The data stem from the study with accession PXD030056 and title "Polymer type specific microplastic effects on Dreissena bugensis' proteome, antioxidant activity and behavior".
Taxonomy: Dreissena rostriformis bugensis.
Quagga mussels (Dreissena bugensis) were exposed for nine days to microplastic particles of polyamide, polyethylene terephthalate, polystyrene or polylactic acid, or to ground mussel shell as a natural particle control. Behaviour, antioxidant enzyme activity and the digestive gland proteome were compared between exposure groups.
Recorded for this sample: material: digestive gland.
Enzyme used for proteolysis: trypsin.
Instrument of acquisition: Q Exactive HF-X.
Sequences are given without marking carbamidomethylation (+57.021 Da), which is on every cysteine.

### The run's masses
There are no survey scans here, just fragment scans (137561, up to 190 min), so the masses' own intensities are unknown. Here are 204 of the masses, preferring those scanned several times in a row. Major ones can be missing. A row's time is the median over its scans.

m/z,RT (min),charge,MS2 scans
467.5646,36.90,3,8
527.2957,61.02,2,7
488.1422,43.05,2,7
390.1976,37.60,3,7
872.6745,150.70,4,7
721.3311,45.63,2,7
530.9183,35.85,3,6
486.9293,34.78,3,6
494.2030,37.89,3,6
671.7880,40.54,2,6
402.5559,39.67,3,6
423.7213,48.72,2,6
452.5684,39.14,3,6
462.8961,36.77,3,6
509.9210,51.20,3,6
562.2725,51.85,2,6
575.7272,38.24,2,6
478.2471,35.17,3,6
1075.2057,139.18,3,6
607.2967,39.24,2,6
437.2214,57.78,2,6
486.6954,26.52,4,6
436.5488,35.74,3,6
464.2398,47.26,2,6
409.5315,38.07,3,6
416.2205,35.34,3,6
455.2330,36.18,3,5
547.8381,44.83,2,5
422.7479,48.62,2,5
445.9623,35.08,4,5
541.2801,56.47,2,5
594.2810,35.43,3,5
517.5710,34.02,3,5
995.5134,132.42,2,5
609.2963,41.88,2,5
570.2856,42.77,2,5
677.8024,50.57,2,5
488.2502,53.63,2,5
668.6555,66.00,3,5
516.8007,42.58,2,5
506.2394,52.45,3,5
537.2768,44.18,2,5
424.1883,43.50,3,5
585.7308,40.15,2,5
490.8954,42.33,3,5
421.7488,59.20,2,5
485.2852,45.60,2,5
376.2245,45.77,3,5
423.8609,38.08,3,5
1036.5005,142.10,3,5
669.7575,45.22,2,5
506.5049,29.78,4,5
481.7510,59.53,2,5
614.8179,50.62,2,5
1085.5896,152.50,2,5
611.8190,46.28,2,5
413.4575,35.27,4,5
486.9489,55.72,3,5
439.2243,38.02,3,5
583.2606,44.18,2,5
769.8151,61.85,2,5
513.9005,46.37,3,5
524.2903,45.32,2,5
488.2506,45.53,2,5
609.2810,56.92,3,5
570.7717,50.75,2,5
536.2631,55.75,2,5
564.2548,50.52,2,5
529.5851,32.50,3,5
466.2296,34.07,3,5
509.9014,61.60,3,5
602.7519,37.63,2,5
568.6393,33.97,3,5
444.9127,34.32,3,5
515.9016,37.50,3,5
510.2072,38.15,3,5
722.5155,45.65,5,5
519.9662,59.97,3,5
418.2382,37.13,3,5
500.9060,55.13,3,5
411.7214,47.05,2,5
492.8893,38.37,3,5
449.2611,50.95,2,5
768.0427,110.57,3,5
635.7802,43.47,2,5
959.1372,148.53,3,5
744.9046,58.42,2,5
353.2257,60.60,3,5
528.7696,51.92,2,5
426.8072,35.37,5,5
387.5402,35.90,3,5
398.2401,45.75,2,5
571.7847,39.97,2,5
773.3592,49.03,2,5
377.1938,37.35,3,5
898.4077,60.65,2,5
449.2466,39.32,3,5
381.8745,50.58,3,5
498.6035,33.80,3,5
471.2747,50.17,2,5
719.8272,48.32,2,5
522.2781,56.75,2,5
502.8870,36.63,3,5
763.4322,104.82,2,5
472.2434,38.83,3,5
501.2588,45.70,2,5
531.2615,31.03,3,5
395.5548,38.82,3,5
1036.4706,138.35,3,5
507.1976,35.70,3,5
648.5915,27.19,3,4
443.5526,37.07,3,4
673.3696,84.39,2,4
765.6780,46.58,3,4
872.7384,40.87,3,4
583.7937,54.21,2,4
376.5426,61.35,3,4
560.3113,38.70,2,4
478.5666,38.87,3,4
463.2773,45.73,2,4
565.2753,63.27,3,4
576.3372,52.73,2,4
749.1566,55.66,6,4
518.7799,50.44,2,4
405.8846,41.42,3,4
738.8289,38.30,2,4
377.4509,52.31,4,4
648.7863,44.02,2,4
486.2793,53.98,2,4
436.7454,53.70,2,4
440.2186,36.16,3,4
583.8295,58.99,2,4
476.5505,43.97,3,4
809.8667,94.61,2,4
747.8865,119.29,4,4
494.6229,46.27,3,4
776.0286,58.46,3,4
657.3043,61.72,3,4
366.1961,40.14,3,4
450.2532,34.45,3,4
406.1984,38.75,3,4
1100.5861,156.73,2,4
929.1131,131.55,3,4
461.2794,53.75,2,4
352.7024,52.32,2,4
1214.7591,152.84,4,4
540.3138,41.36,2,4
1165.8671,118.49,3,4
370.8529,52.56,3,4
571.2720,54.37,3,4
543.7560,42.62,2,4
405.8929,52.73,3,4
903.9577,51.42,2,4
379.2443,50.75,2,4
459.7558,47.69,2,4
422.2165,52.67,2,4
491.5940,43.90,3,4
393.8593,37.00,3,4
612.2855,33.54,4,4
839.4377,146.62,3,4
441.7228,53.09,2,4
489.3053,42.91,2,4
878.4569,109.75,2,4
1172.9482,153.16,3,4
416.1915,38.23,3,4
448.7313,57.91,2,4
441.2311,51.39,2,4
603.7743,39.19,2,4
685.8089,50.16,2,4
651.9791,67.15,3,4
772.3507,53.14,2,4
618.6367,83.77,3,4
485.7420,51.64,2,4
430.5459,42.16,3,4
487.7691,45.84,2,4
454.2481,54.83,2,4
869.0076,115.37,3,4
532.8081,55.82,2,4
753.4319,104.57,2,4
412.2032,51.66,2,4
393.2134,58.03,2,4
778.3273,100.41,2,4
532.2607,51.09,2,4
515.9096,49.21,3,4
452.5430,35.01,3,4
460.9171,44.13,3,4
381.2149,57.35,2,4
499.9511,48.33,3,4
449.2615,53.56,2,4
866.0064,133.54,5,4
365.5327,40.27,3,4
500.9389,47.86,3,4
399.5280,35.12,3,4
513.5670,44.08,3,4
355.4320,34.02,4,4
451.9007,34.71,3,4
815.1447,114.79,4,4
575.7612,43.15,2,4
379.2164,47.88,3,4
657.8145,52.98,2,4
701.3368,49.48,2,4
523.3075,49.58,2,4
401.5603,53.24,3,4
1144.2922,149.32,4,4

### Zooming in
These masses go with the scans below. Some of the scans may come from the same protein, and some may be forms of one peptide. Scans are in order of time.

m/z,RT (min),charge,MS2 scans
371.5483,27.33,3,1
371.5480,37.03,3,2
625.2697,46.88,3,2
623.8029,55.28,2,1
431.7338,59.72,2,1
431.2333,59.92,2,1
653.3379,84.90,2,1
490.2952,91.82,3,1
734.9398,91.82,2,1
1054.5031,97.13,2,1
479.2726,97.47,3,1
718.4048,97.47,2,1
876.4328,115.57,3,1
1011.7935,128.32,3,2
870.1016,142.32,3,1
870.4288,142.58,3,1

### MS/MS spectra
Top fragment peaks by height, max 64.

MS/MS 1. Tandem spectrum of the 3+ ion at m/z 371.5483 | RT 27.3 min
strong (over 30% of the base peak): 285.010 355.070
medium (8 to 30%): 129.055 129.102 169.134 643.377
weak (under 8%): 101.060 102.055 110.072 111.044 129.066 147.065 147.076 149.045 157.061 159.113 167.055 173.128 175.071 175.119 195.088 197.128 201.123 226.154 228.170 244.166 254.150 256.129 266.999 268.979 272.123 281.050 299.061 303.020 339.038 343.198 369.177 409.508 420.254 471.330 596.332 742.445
Peak labels: y(1)-H2O = 129.102; a(2) = 147.076; b(2)-H2O = 157.061; b(2) = 175.071; y(2)-H2O = 226.154; y(2) = 244.166; b(3)-H2O = 256.129; y(8)^2+ = 420.254; y(4) = 471.330; y(6) = 643.377; y(7) = 742.445
Putative peptide: SSVPVGDVKPK [90%]
Source protein: Dihydrolipoyllysine-residue succinyltransferase component of 2-oxoglutarate dehydrogenase complex, mitochondrial (DPMN_101566, A0A9D4LJ59, Dreissena polymorpha)

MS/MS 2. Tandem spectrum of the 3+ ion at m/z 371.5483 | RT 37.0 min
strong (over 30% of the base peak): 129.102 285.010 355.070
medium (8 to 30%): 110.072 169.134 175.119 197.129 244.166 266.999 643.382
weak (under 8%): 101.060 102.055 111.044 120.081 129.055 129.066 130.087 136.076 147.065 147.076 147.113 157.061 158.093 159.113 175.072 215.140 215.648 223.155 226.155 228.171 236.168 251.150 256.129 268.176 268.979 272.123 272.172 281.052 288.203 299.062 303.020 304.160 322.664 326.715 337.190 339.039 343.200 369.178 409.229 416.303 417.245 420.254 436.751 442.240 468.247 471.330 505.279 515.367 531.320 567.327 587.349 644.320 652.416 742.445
The same precursor as scan 1, but 10 min later. Recurring here: scan 1's b(2), y(2), y(4), y(6), y(7) and y(8)^2+.
Peak labels: y(1)-H2O = 129.102; y(1)-NH3 = 130.087; a(2) = 147.076; y(1) = 147.113; b(2)-H2O = 157.061; b(2) = 175.072; y(2)-H2O = 226.155; y(4)^2+ = 236.168; y(2) = 244.166; b(3)-H2O = 256.129; y(8)^2+ = 420.254; y(4) = 471.330; y(6) = 643.382; y(7) = 742.445
Putative peptide: SSVPVGDVKPK [90%]
Source protein: Dihydrolipoyllysine-residue succinyltransferase component of 2-oxoglutarate dehydrogenase complex, mitochondrial (DPMN_101566, A0A9D4LJ59, Dreissena polymorpha)

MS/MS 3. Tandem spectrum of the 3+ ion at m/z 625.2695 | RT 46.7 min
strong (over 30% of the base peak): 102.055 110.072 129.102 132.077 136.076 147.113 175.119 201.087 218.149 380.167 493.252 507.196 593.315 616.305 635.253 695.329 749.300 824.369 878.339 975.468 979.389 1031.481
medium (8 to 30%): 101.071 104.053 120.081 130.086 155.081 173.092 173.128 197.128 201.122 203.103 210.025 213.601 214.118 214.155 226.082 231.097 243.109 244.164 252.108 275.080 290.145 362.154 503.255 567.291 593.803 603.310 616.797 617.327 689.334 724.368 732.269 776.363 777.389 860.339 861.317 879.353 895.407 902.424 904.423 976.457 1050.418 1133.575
Peak labels: imm(Q) = 101.071; imm(E) = 102.055; imm(M) = 104.053; imm(H) = 110.072; y(1) = 175.119; b(2) = 252.108; y(2) = 290.145; b(3)-H2O = 362.154; b(3) = 380.167; b(4) = 493.252; y(4) = 507.196; y(5) = 635.253; b(6) = 695.329; y(6)-NH3 = 732.269; y(6) = 749.300; b(7) = 824.369; y(7)-H2O = 860.339; y(7)-NH3 = 861.317; y(7) = 878.339; b(8) = 895.407; y(8) = 979.389; y(9) = 1050.418
Putative peptide: HNQLMAEATENQGCDR [99%]
Source protein: Peroxisomal carnitine O-octanoyltransferase (DPMN_058793, A0A9D4C2S1, Dreissena polymorpha)

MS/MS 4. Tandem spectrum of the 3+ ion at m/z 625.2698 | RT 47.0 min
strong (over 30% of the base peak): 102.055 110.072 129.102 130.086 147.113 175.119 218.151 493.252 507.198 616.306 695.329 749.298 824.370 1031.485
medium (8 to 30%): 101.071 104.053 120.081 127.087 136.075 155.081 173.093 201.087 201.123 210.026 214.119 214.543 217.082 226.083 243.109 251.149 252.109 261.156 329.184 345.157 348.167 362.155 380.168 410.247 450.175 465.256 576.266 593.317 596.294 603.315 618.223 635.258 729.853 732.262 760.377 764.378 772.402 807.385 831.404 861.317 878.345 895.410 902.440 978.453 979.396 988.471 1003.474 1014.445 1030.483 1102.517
Same precursor as scan 3 and at about the same time. The peaks in common include scan 3's b(7), b(8), y(1), y(4), y(5), y(6), y(7) and y(8).
Peak labels: imm(Q) = 101.071; imm(E) = 102.055; imm(M) = 104.053; imm(H) = 110.072; internal AT-H2O = 155.081; internal AT = 173.093; y(1) = 175.119; internal AE = 201.087; internal NQ = 243.109; b(2) = 252.109; b(6)^2+ = 348.167; b(3)-H2O = 362.155; b(3) = 380.168; y(3) = 450.175; a(4) = 465.256; b(4) = 493.252; y(4) = 507.198; y(5)-NH3 = 618.223; y(5) = 635.258; b(6) = 695.329; y(6) = 749.298; b(7) = 824.370; y(7)-NH3 = 861.317; y(7) = 878.345; b(8) = 895.410; b(9)-H2O = 978.453; y(8) = 979.396
Putative peptide: HNQLMAEATENQGCDR [99%]
Source protein: Peroxisomal carnitine O-octanoyltransferase (DPMN_058793, A0A9D4C2S1, Dreissena polymorpha)

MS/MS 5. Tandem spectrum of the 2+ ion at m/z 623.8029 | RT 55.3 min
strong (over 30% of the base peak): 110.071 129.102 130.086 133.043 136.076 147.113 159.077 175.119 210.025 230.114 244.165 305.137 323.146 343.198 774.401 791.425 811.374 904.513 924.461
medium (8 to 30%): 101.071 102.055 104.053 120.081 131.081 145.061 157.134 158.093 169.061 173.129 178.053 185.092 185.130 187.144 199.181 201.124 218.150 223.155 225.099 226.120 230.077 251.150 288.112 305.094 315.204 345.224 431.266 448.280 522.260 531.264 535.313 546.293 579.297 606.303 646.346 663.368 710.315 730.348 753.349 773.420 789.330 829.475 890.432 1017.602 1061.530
Peak labels: no ion series assigned
Putative peptide: unidentified

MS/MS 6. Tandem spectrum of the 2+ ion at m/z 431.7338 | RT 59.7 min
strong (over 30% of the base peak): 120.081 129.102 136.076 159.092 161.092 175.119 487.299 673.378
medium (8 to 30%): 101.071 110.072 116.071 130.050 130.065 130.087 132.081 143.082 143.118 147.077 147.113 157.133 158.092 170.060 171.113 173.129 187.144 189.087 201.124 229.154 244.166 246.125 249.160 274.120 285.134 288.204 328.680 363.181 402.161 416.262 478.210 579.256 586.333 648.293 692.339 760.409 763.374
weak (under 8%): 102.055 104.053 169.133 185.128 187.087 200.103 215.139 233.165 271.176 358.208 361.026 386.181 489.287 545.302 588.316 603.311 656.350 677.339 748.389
Peak labels: imm(Q) = 101.071; y(1)-NH3 = 158.092; imm(W) = 159.092; a(2) = 161.092; y(1) = 175.119; b(2) = 189.087; y(2)-NH3 = 271.176; y(2) = 288.204; y(5)-NH3^2+ = 328.680; internal WAQ = 386.181; y(3) = 416.262; y(4) = 487.299; y(5)-NH3 = 656.350; y(5) = 673.378; y(6) = 760.409
Putative peptide: TSWAQIR via the M+1 peak [99%]
Source protein: Peroxisomal carnitine O-octanoyltransferase (DPMN_058793, A0A9D4C2S1, Dreissena polymorpha)

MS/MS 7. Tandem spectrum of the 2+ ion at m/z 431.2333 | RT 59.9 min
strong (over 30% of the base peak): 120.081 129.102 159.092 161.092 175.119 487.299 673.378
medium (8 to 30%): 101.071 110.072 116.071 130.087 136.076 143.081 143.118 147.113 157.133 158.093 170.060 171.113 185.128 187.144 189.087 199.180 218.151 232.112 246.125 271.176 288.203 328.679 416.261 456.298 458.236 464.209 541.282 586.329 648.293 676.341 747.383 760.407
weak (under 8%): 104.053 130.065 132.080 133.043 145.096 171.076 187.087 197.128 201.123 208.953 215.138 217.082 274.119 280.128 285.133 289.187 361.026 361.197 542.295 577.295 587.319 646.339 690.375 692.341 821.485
Peak labels: imm(Q) = 101.071; y(1)-NH3 = 158.093; imm(W) = 159.092; a(2) = 161.092; b(2)-H2O = 171.076; y(1) = 175.119; b(2) = 189.087; internal SW-CO = 246.125; y(2)-NH3 = 271.176; internal SW = 274.119; y(2) = 288.203; y(5)-NH3^2+ = 328.679; y(3) = 416.261; y(4) = 487.299; y(5) = 673.378; y(6) = 760.407
Putative peptide: TSWAQIR [99%]
Source protein: Peroxisomal carnitine O-octanoyltransferase (DPMN_058793, A0A9D4C2S1, Dreissena polymorpha)

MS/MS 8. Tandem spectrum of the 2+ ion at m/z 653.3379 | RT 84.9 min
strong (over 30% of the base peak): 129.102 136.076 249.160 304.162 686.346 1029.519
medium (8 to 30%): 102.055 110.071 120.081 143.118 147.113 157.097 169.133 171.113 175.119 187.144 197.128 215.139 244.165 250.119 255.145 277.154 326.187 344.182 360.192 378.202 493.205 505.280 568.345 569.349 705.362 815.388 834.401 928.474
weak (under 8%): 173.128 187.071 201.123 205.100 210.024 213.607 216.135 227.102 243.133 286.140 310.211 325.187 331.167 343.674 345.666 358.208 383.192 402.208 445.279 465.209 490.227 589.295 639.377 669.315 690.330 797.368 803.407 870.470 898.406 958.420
Peak labels: imm(E) = 102.055; imm(Y) = 136.076; internal VA-CO = 143.118; internal PV-CO = 169.133; internal VA = 171.113; y(1) = 175.119; internal AD = 187.071; internal LT-CO = 187.144; internal PV = 197.128; internal LT = 215.139; internal EP = 227.102; internal LE = 243.133; a(2) = 249.160; b(2) = 277.154; internal VAD = 286.140; y(2) = 304.162; y(6)^2+ = 343.674; internal TLE = 344.182; b(3)-H2O = 360.192; b(3) = 378.202; internal PVAD = 383.192; y(4) = 490.227; y(5) = 589.295; y(6)-NH3 = 669.315; y(6) = 686.346; y(7) = 815.388; y(8) = 928.474; y(9) = 1029.519
Putative peptide: YLTLEPVADER [99%]
Source protein: FF domain-containing protein (DPMN_169314, A0A9D4J0F5, Dreissena polymorpha)

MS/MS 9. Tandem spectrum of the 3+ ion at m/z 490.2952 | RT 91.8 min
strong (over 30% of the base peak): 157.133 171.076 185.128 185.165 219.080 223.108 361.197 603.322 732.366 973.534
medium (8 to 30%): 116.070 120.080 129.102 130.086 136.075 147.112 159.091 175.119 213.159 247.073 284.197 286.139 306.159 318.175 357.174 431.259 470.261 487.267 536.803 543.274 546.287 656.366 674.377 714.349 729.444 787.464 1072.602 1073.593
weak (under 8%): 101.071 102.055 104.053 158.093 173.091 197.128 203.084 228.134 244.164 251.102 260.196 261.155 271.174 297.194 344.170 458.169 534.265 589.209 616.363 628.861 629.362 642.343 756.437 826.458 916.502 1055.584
Peak labels: imm(E) = 102.055; y(1)-H2O = 129.102; y(1)-NH3 = 130.086; y(1) = 147.112; a(2) = 185.165; b(2) = 213.159; y(2) = 261.155; b(3) = 284.197; internal VGE = 286.139; y(3) = 318.175; y(4) = 431.259; y(9)^2+ = 487.267; y(10)^2+ = 536.803; y(5) = 546.287; y(12)^2+ = 628.861; y(12)^2+ iso1 = 629.362; y(6)-H2O = 656.366; y(6) = 674.377; y(7) = 787.464; y(8) = 916.502; y(9) = 973.534; y(10)-NH3 = 1055.584; y(10) = 1072.602
Putative peptide: VIAIVGEIKDIGNK [99%]
Source protein: peptidylprolyl isomerase (DPMN_100765, A0A9D4LHI0, Dreissena polymorpha)

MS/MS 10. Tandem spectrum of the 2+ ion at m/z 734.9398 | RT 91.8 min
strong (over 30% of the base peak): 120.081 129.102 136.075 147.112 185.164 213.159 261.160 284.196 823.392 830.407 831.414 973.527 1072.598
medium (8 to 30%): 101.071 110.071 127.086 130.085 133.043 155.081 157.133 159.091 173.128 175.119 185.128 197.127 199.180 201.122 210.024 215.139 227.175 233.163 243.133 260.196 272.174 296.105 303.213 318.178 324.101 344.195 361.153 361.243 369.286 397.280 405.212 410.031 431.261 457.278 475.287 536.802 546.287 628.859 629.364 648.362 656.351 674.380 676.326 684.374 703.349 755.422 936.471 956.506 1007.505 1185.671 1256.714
The same neutral mass as scan 9, at another charge and at about the same time. Shared peaks include scan 9's y(3), y(4), y(5), y(6), y(9), y(10), y(10)^2+ and y(12)^2+.
Peak labels: y(1)-H2O = 129.102; y(1)-NH3 = 130.085; y(1) = 147.112; a(2) = 185.164; b(2) = 213.159; b(3) = 284.196; y(3) = 318.178; a(4) = 369.286; b(4) = 397.280; y(4) = 431.261; y(10)^2+ = 536.802; y(5) = 546.287; y(12)^2+ = 628.859; y(12)^2+ iso1 = 629.364; y(6) = 674.380; y(9)-NH3 = 956.506; y(9) = 973.527; y(10) = 1072.598; y(11) = 1185.671; y(12) = 1256.714
Putative peptide: VIAIVGEIKDIGNK [99%]
Source protein: peptidylprolyl isomerase (DPMN_100765, A0A9D4LHI0, Dreissena polymorpha)

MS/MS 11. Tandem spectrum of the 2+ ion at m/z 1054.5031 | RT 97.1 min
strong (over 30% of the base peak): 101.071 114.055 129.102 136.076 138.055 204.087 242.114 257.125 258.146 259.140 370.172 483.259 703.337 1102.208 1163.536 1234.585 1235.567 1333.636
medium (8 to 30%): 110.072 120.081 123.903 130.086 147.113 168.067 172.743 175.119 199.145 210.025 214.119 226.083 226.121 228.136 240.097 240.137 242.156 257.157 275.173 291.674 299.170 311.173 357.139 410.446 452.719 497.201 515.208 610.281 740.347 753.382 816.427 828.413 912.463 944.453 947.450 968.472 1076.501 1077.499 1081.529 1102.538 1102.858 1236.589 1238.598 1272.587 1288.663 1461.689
Peak labels: imm(Q) = 101.071; y(1) = 175.119; internal VAS = 258.146; internal QVA = 299.170; b(4)-H2O = 357.139; b(6)-H2O = 515.208; y(6) = 703.337; y(7) = 816.427; b(10) = 944.453; y(8) = 947.450; y(9) = 1076.501; y(9) iso1 = 1077.499; y(10) = 1163.536; y(11) = 1234.585; y(12) = 1333.636; y(13) = 1461.689
Putative peptide: ESTGASIQVASEMLPNSTER via the M+1 peak [90%]
Source protein: K Homology domain-containing protein (DPMN_127848, A0A9D4GYC4, Dreissena polymorpha)

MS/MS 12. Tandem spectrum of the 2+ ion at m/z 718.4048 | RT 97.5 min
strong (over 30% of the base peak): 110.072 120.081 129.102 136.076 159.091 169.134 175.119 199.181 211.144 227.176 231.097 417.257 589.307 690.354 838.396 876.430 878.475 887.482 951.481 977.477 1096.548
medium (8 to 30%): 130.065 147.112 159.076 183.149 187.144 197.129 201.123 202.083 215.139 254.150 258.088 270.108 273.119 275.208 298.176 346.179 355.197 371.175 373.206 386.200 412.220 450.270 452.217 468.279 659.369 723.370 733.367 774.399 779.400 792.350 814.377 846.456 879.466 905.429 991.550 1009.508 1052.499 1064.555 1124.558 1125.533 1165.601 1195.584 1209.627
Peak labels: y(1)-H2O = 129.102; imm(Y) = 136.076; y(1) = 147.112; a(2) = 199.181; b(2) = 227.176; y(2) = 275.208; y(3)-NH3 = 373.206; y(6) = 733.367; y(7) = 846.456; y(8) = 1009.508; y(9) = 1096.548; y(10) = 1209.627
Putative peptide: ILISYIDDLDKK [99%]
Source protein: FF domain-containing protein (DPMN_169314, A0A9D4J0F5, Dreissena polymorpha)
Likely also present: GTLTLIDTGIGM(ox)TK/2 at m/z 718.89, with b(2) = 159.076; y(4) = 452.217; y(7) = 723.370; y(8) = 838.396; y(9) = 951.481

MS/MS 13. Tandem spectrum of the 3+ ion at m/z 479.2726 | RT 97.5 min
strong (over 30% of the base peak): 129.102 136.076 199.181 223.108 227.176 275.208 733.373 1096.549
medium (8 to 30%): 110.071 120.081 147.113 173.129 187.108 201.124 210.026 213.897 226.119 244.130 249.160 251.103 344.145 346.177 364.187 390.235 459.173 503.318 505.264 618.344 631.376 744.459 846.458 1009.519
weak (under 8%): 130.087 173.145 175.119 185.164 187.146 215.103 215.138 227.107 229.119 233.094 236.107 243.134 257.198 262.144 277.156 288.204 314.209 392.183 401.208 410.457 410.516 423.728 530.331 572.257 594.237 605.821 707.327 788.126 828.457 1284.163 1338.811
Same neutral mass as scan 12, in a different charge state and at about the same time. The peaks in common include scan 12's b(2), y(1), y(2), y(6), y(7), y(8) and y(9).
Peak labels: y(1)-H2O = 129.102; y(1)-NH3 = 130.087; imm(Y) = 136.076; y(1) = 147.113; internal IS-CO = 173.129; y(3)-NH3^2+ = 187.108; a(2) = 199.181; internal IS = 201.124; internal SY-CO = 223.108; b(2) = 227.176; internal ID = 229.119; internal SY-H2O = 233.094; internal DK = 244.130; internal YI-CO = 249.160; internal SY = 251.103; y(2)-H2O = 257.198; y(2) = 275.208; internal YI = 277.156; internal LIS = 314.209; internal IDD = 344.145; internal ISY-H2O = 346.177; internal ISY = 364.187; y(3) = 390.235; internal YID = 392.183; y(7)^2+ = 423.728; internal DDLD = 459.173; y(4) = 503.318; y(8)^2+ = 505.264; y(5) = 618.344; y(6) = 733.373; y(7) = 846.458; y(8) = 1009.519; y(9) = 1096.549
Putative peptide: ILISYIDDLDKK [99%]
Source protein: FF domain-containing protein (DPMN_169314, A0A9D4J0F5, Dreissena polymorpha)

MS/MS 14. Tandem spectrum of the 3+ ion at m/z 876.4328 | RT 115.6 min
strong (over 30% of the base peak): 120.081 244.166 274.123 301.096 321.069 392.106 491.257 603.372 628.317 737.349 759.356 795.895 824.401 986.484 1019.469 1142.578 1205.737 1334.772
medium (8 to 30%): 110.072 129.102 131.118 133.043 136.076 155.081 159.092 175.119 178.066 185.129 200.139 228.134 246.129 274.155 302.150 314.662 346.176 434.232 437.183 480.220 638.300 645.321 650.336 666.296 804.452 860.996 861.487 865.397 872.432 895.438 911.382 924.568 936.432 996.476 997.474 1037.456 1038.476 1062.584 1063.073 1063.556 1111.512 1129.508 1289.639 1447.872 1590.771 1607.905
Peak labels: imm(H) = 110.072; imm(F) = 120.081; imm(W) = 159.092; y(1) = 175.119; a(2) = 200.139; b(2) = 228.134; y(5)^2+ = 246.129; internal PGF = 302.150; y(6)^2+ = 314.662; y(4) = 434.232; b(4) = 480.220; y(5) = 491.257; y(6) = 628.317; a(5) = 638.300; y(12)^2+ = 645.321; b(5) = 666.296; b(6) = 737.349; y(7) = 759.356; y(15)^2+ = 795.895; y(8) = 872.432; y(9) = 986.484; y(11) = 1142.578; y(12) = 1289.639; y(15) = 1590.771
Putative peptide: NLDHWAKATPGFFGVNLMHGSATR [75%]; something unlisted [25%]

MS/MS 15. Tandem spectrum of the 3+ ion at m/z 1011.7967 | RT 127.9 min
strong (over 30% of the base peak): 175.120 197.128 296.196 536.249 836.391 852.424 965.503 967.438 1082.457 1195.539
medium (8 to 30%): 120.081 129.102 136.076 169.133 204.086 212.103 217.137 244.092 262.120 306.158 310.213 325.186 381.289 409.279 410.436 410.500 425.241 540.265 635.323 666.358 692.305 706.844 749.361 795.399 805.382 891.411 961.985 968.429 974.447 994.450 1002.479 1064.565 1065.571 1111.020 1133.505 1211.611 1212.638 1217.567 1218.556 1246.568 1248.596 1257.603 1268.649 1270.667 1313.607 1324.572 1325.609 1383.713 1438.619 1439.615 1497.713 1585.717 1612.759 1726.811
Peak labels: imm(F) = 120.081; y(1) = 175.120; y(2) = 306.158; y(4) = 536.249; y(5) = 635.323; y(6) = 749.361; y(7) = 836.391; y(8) = 967.438; b(9) = 1002.479; y(9) = 1082.457; b(10) = 1133.505; y(10) = 1195.539; b(11) = 1246.568; y(11) = 1324.572; y(12) = 1438.619; y(12) iso1 = 1439.615; y(13) = 1585.717
Putative peptide: LKDAQNTCAMLTTFNEIDMSNVTEMR [99%]
Source protein: Dihydrolipoyllysine-residue succinyltransferase component of 2-oxoglutarate dehydrogenase complex, mitochondrial (DPMN_101566, A0A9D4LJ59, Dreissena polymorpha)

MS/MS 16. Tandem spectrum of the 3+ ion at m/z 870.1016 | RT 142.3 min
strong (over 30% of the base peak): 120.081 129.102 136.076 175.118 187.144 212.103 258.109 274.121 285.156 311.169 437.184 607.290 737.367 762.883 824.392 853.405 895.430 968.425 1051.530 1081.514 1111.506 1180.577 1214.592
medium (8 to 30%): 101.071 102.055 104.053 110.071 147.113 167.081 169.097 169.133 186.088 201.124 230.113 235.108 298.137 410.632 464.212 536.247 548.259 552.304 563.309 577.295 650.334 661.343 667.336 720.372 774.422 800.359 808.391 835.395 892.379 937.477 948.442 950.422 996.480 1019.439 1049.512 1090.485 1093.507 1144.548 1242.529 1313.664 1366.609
Peak labels: imm(Q) = 101.071; imm(E) = 102.055; imm(Y) = 136.076; y(1) = 175.118; b(3)-H2O = 212.103; b(3) = 230.113; internal VNA = 285.156; b(5) = 464.212; y(4) = 552.304; b(6) = 577.295; y(5) = 667.336; y(7)-H2O = 835.395; y(7) = 853.405; b(9) = 948.442; y(8)-H2O = 950.422; y(8) = 968.425; y(9) = 1081.514; b(11) = 1144.548; y(10) = 1180.577
Putative peptide: ASAYALQDQPVVNAVIDGEDTLYR [99%]
Source protein: Dihydrolipoyllysine-residue succinyltransferase component of 2-oxoglutarate dehydrogenase complex, mitochondrial (DPMN_101566, A0A9D4LJ59, Dreissena polymorpha)

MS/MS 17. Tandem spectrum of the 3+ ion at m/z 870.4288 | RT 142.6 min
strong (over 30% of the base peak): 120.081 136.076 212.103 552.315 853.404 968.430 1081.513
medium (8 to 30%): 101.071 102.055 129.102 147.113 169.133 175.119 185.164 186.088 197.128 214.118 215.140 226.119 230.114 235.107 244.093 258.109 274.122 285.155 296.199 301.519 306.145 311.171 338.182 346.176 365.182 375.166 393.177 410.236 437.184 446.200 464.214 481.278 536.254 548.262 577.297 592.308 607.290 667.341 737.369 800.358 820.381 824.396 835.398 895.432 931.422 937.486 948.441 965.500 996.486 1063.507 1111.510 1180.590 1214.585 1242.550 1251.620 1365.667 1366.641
Relative to scan 16, the neutral mass is about 0.98 Da heavier. Recurring here: that scan's b(9), y(1), y(4), y(5), y(7), y(8), y(9) and y(10).
Peak labels: imm(Q) = 101.071; imm(E) = 102.055; imm(Y) = 136.076; internal PV-CO = 169.133; y(1) = 175.119; internal PV = 197.128; b(3)-H2O = 212.103; internal TL = 215.140; internal QP = 226.119; b(3) = 230.114; internal AY = 235.107; internal QD = 244.093; internal PVV = 296.199; internal AYA = 306.145; y(2) = 338.182; a(4) = 365.182; b(4)-H2O = 375.166; b(4) = 393.177; b(5)-H2O = 446.200; b(5) = 464.214; y(4) = 552.315; b(6) = 577.297; y(5) = 667.341; b(8) = 820.381; y(7)-H2O = 835.398; y(7) = 853.404; b(9)-NH3 = 931.422; b(9) = 948.441; y(8) = 968.430; y(9)-H2O = 1063.507; y(9) = 1081.513; y(10) = 1180.590; y(11) = 1251.620; y(12) = 1366.641
Putative peptide: ASAYALQDQPVVN(deam)AVIDGEDTLYR [70%]; ASAYALQDQPVVNAVIDGEDTLYR via the M+1 peak [15%]; something unlisted [15%]
Source protein: Dihydrolipoyllysine-residue succinyltransferase component of 2-oxoglutarate dehydrogenase complex, mitochondrial (DPMN_101566, A0A9D4LJ59, Dreissena polymorpha)

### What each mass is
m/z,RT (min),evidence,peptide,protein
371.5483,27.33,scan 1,SSVPVGDVKPK,"Dihydrolipoyllysine-residue succinyltransferase component of 2-oxoglutarate dehydrogenase complex, mitochondrial (A0A9D4LJ59)"
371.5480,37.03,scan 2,SSVPVGDVKPK,"Dihydrolipoyllysine-residue succinyltransferase component of 2-oxoglutarate dehydrogenase complex, mitochondrial (A0A9D4LJ59)"
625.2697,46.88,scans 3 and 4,HNQLMAEATENQGCDR,Peroxisomal carnitine O-octanoyltransferase (A0A9D4C2S1)
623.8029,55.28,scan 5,unknown,-
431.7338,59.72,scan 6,TSWAQIR via the M+1 peak,Peroxisomal carnitine O-octanoyltransferase (A0A9D4C2S1)
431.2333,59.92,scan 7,TSWAQIR,Peroxisomal carnitine O-octanoyltransferase (A0A9D4C2S1)
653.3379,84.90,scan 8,YLTLEPVADER,FF domain-containing protein (A0A9D4J0F5)
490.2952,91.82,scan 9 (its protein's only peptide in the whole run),VIAIVGEIKDIGNK,peptidylprolyl isomerase (A0A9D4LHI0) (rests on one peptide)
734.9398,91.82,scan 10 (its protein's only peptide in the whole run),VIAIVGEIKDIGNK,peptidylprolyl isomerase (A0A9D4LHI0) (rests on one peptide)
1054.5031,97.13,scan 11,ESTGASIQVASEMLPNSTER via the M+1 peak,K Homology domain-containing protein (A0A9D4GYC4)
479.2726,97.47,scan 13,ILISYIDDLDKK,FF domain-containing protein (A0A9D4J0F5)
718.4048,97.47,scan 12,ILISYIDDLDKK,FF domain-containing protein (A0A9D4J0F5)
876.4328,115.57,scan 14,NLDHWAKATPGFFGVNLMHGSATR (uncertain),-
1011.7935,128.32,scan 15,LKDAQNTCAMLTTFNEIDMSNVTEMR,"Dihydrolipoyllysine-residue succinyltransferase component of 2-oxoglutarate dehydrogenase complex, mitochondrial (A0A9D4LJ59)"
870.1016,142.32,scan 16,ASAYALQDQPVVNAVIDGEDTLYR,"Dihydrolipoyllysine-residue succinyltransferase component of 2-oxoglutarate dehydrogenase complex, mitochondrial (A0A9D4LJ59)"
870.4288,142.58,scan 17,ASAYALQDQPVVN(deam)AVIDGEDTLYR (uncertain),"Dihydrolipoyllysine-residue succinyltransferase component of 2-oxoglutarate dehydrogenase complex, mitochondrial (A0A9D4LJ59)"

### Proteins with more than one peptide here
- Scans 1, 2, 15, 16 and 17: 3 peptides of Dihydrolipoyllysine-residue succinyltransferase component of 2-oxoglutarate dehydrogenase complex, mitochondrial (DPMN_101566, A0A9D4LJ59, Dreissena polymorpha). These scans cover residues 2-12, 49-74 and 98-121 of its 262 residues.
- Scans 3, 4, 6 and 7: 2 peptides of Peroxisomal carnitine O-octanoyltransferase (DPMN_058793, A0A9D4C2S1, Dreissena polymorpha). These scans cover residues 252-258 and 492-507 of its 618 residues.
- Scans 8, 12 and 13: 2 peptides of FF domain-containing protein (DPMN_169314, A0A9D4J0F5, Dreissena polymorpha). These scans cover residues 268-278 and 281-292 of its 309 residues.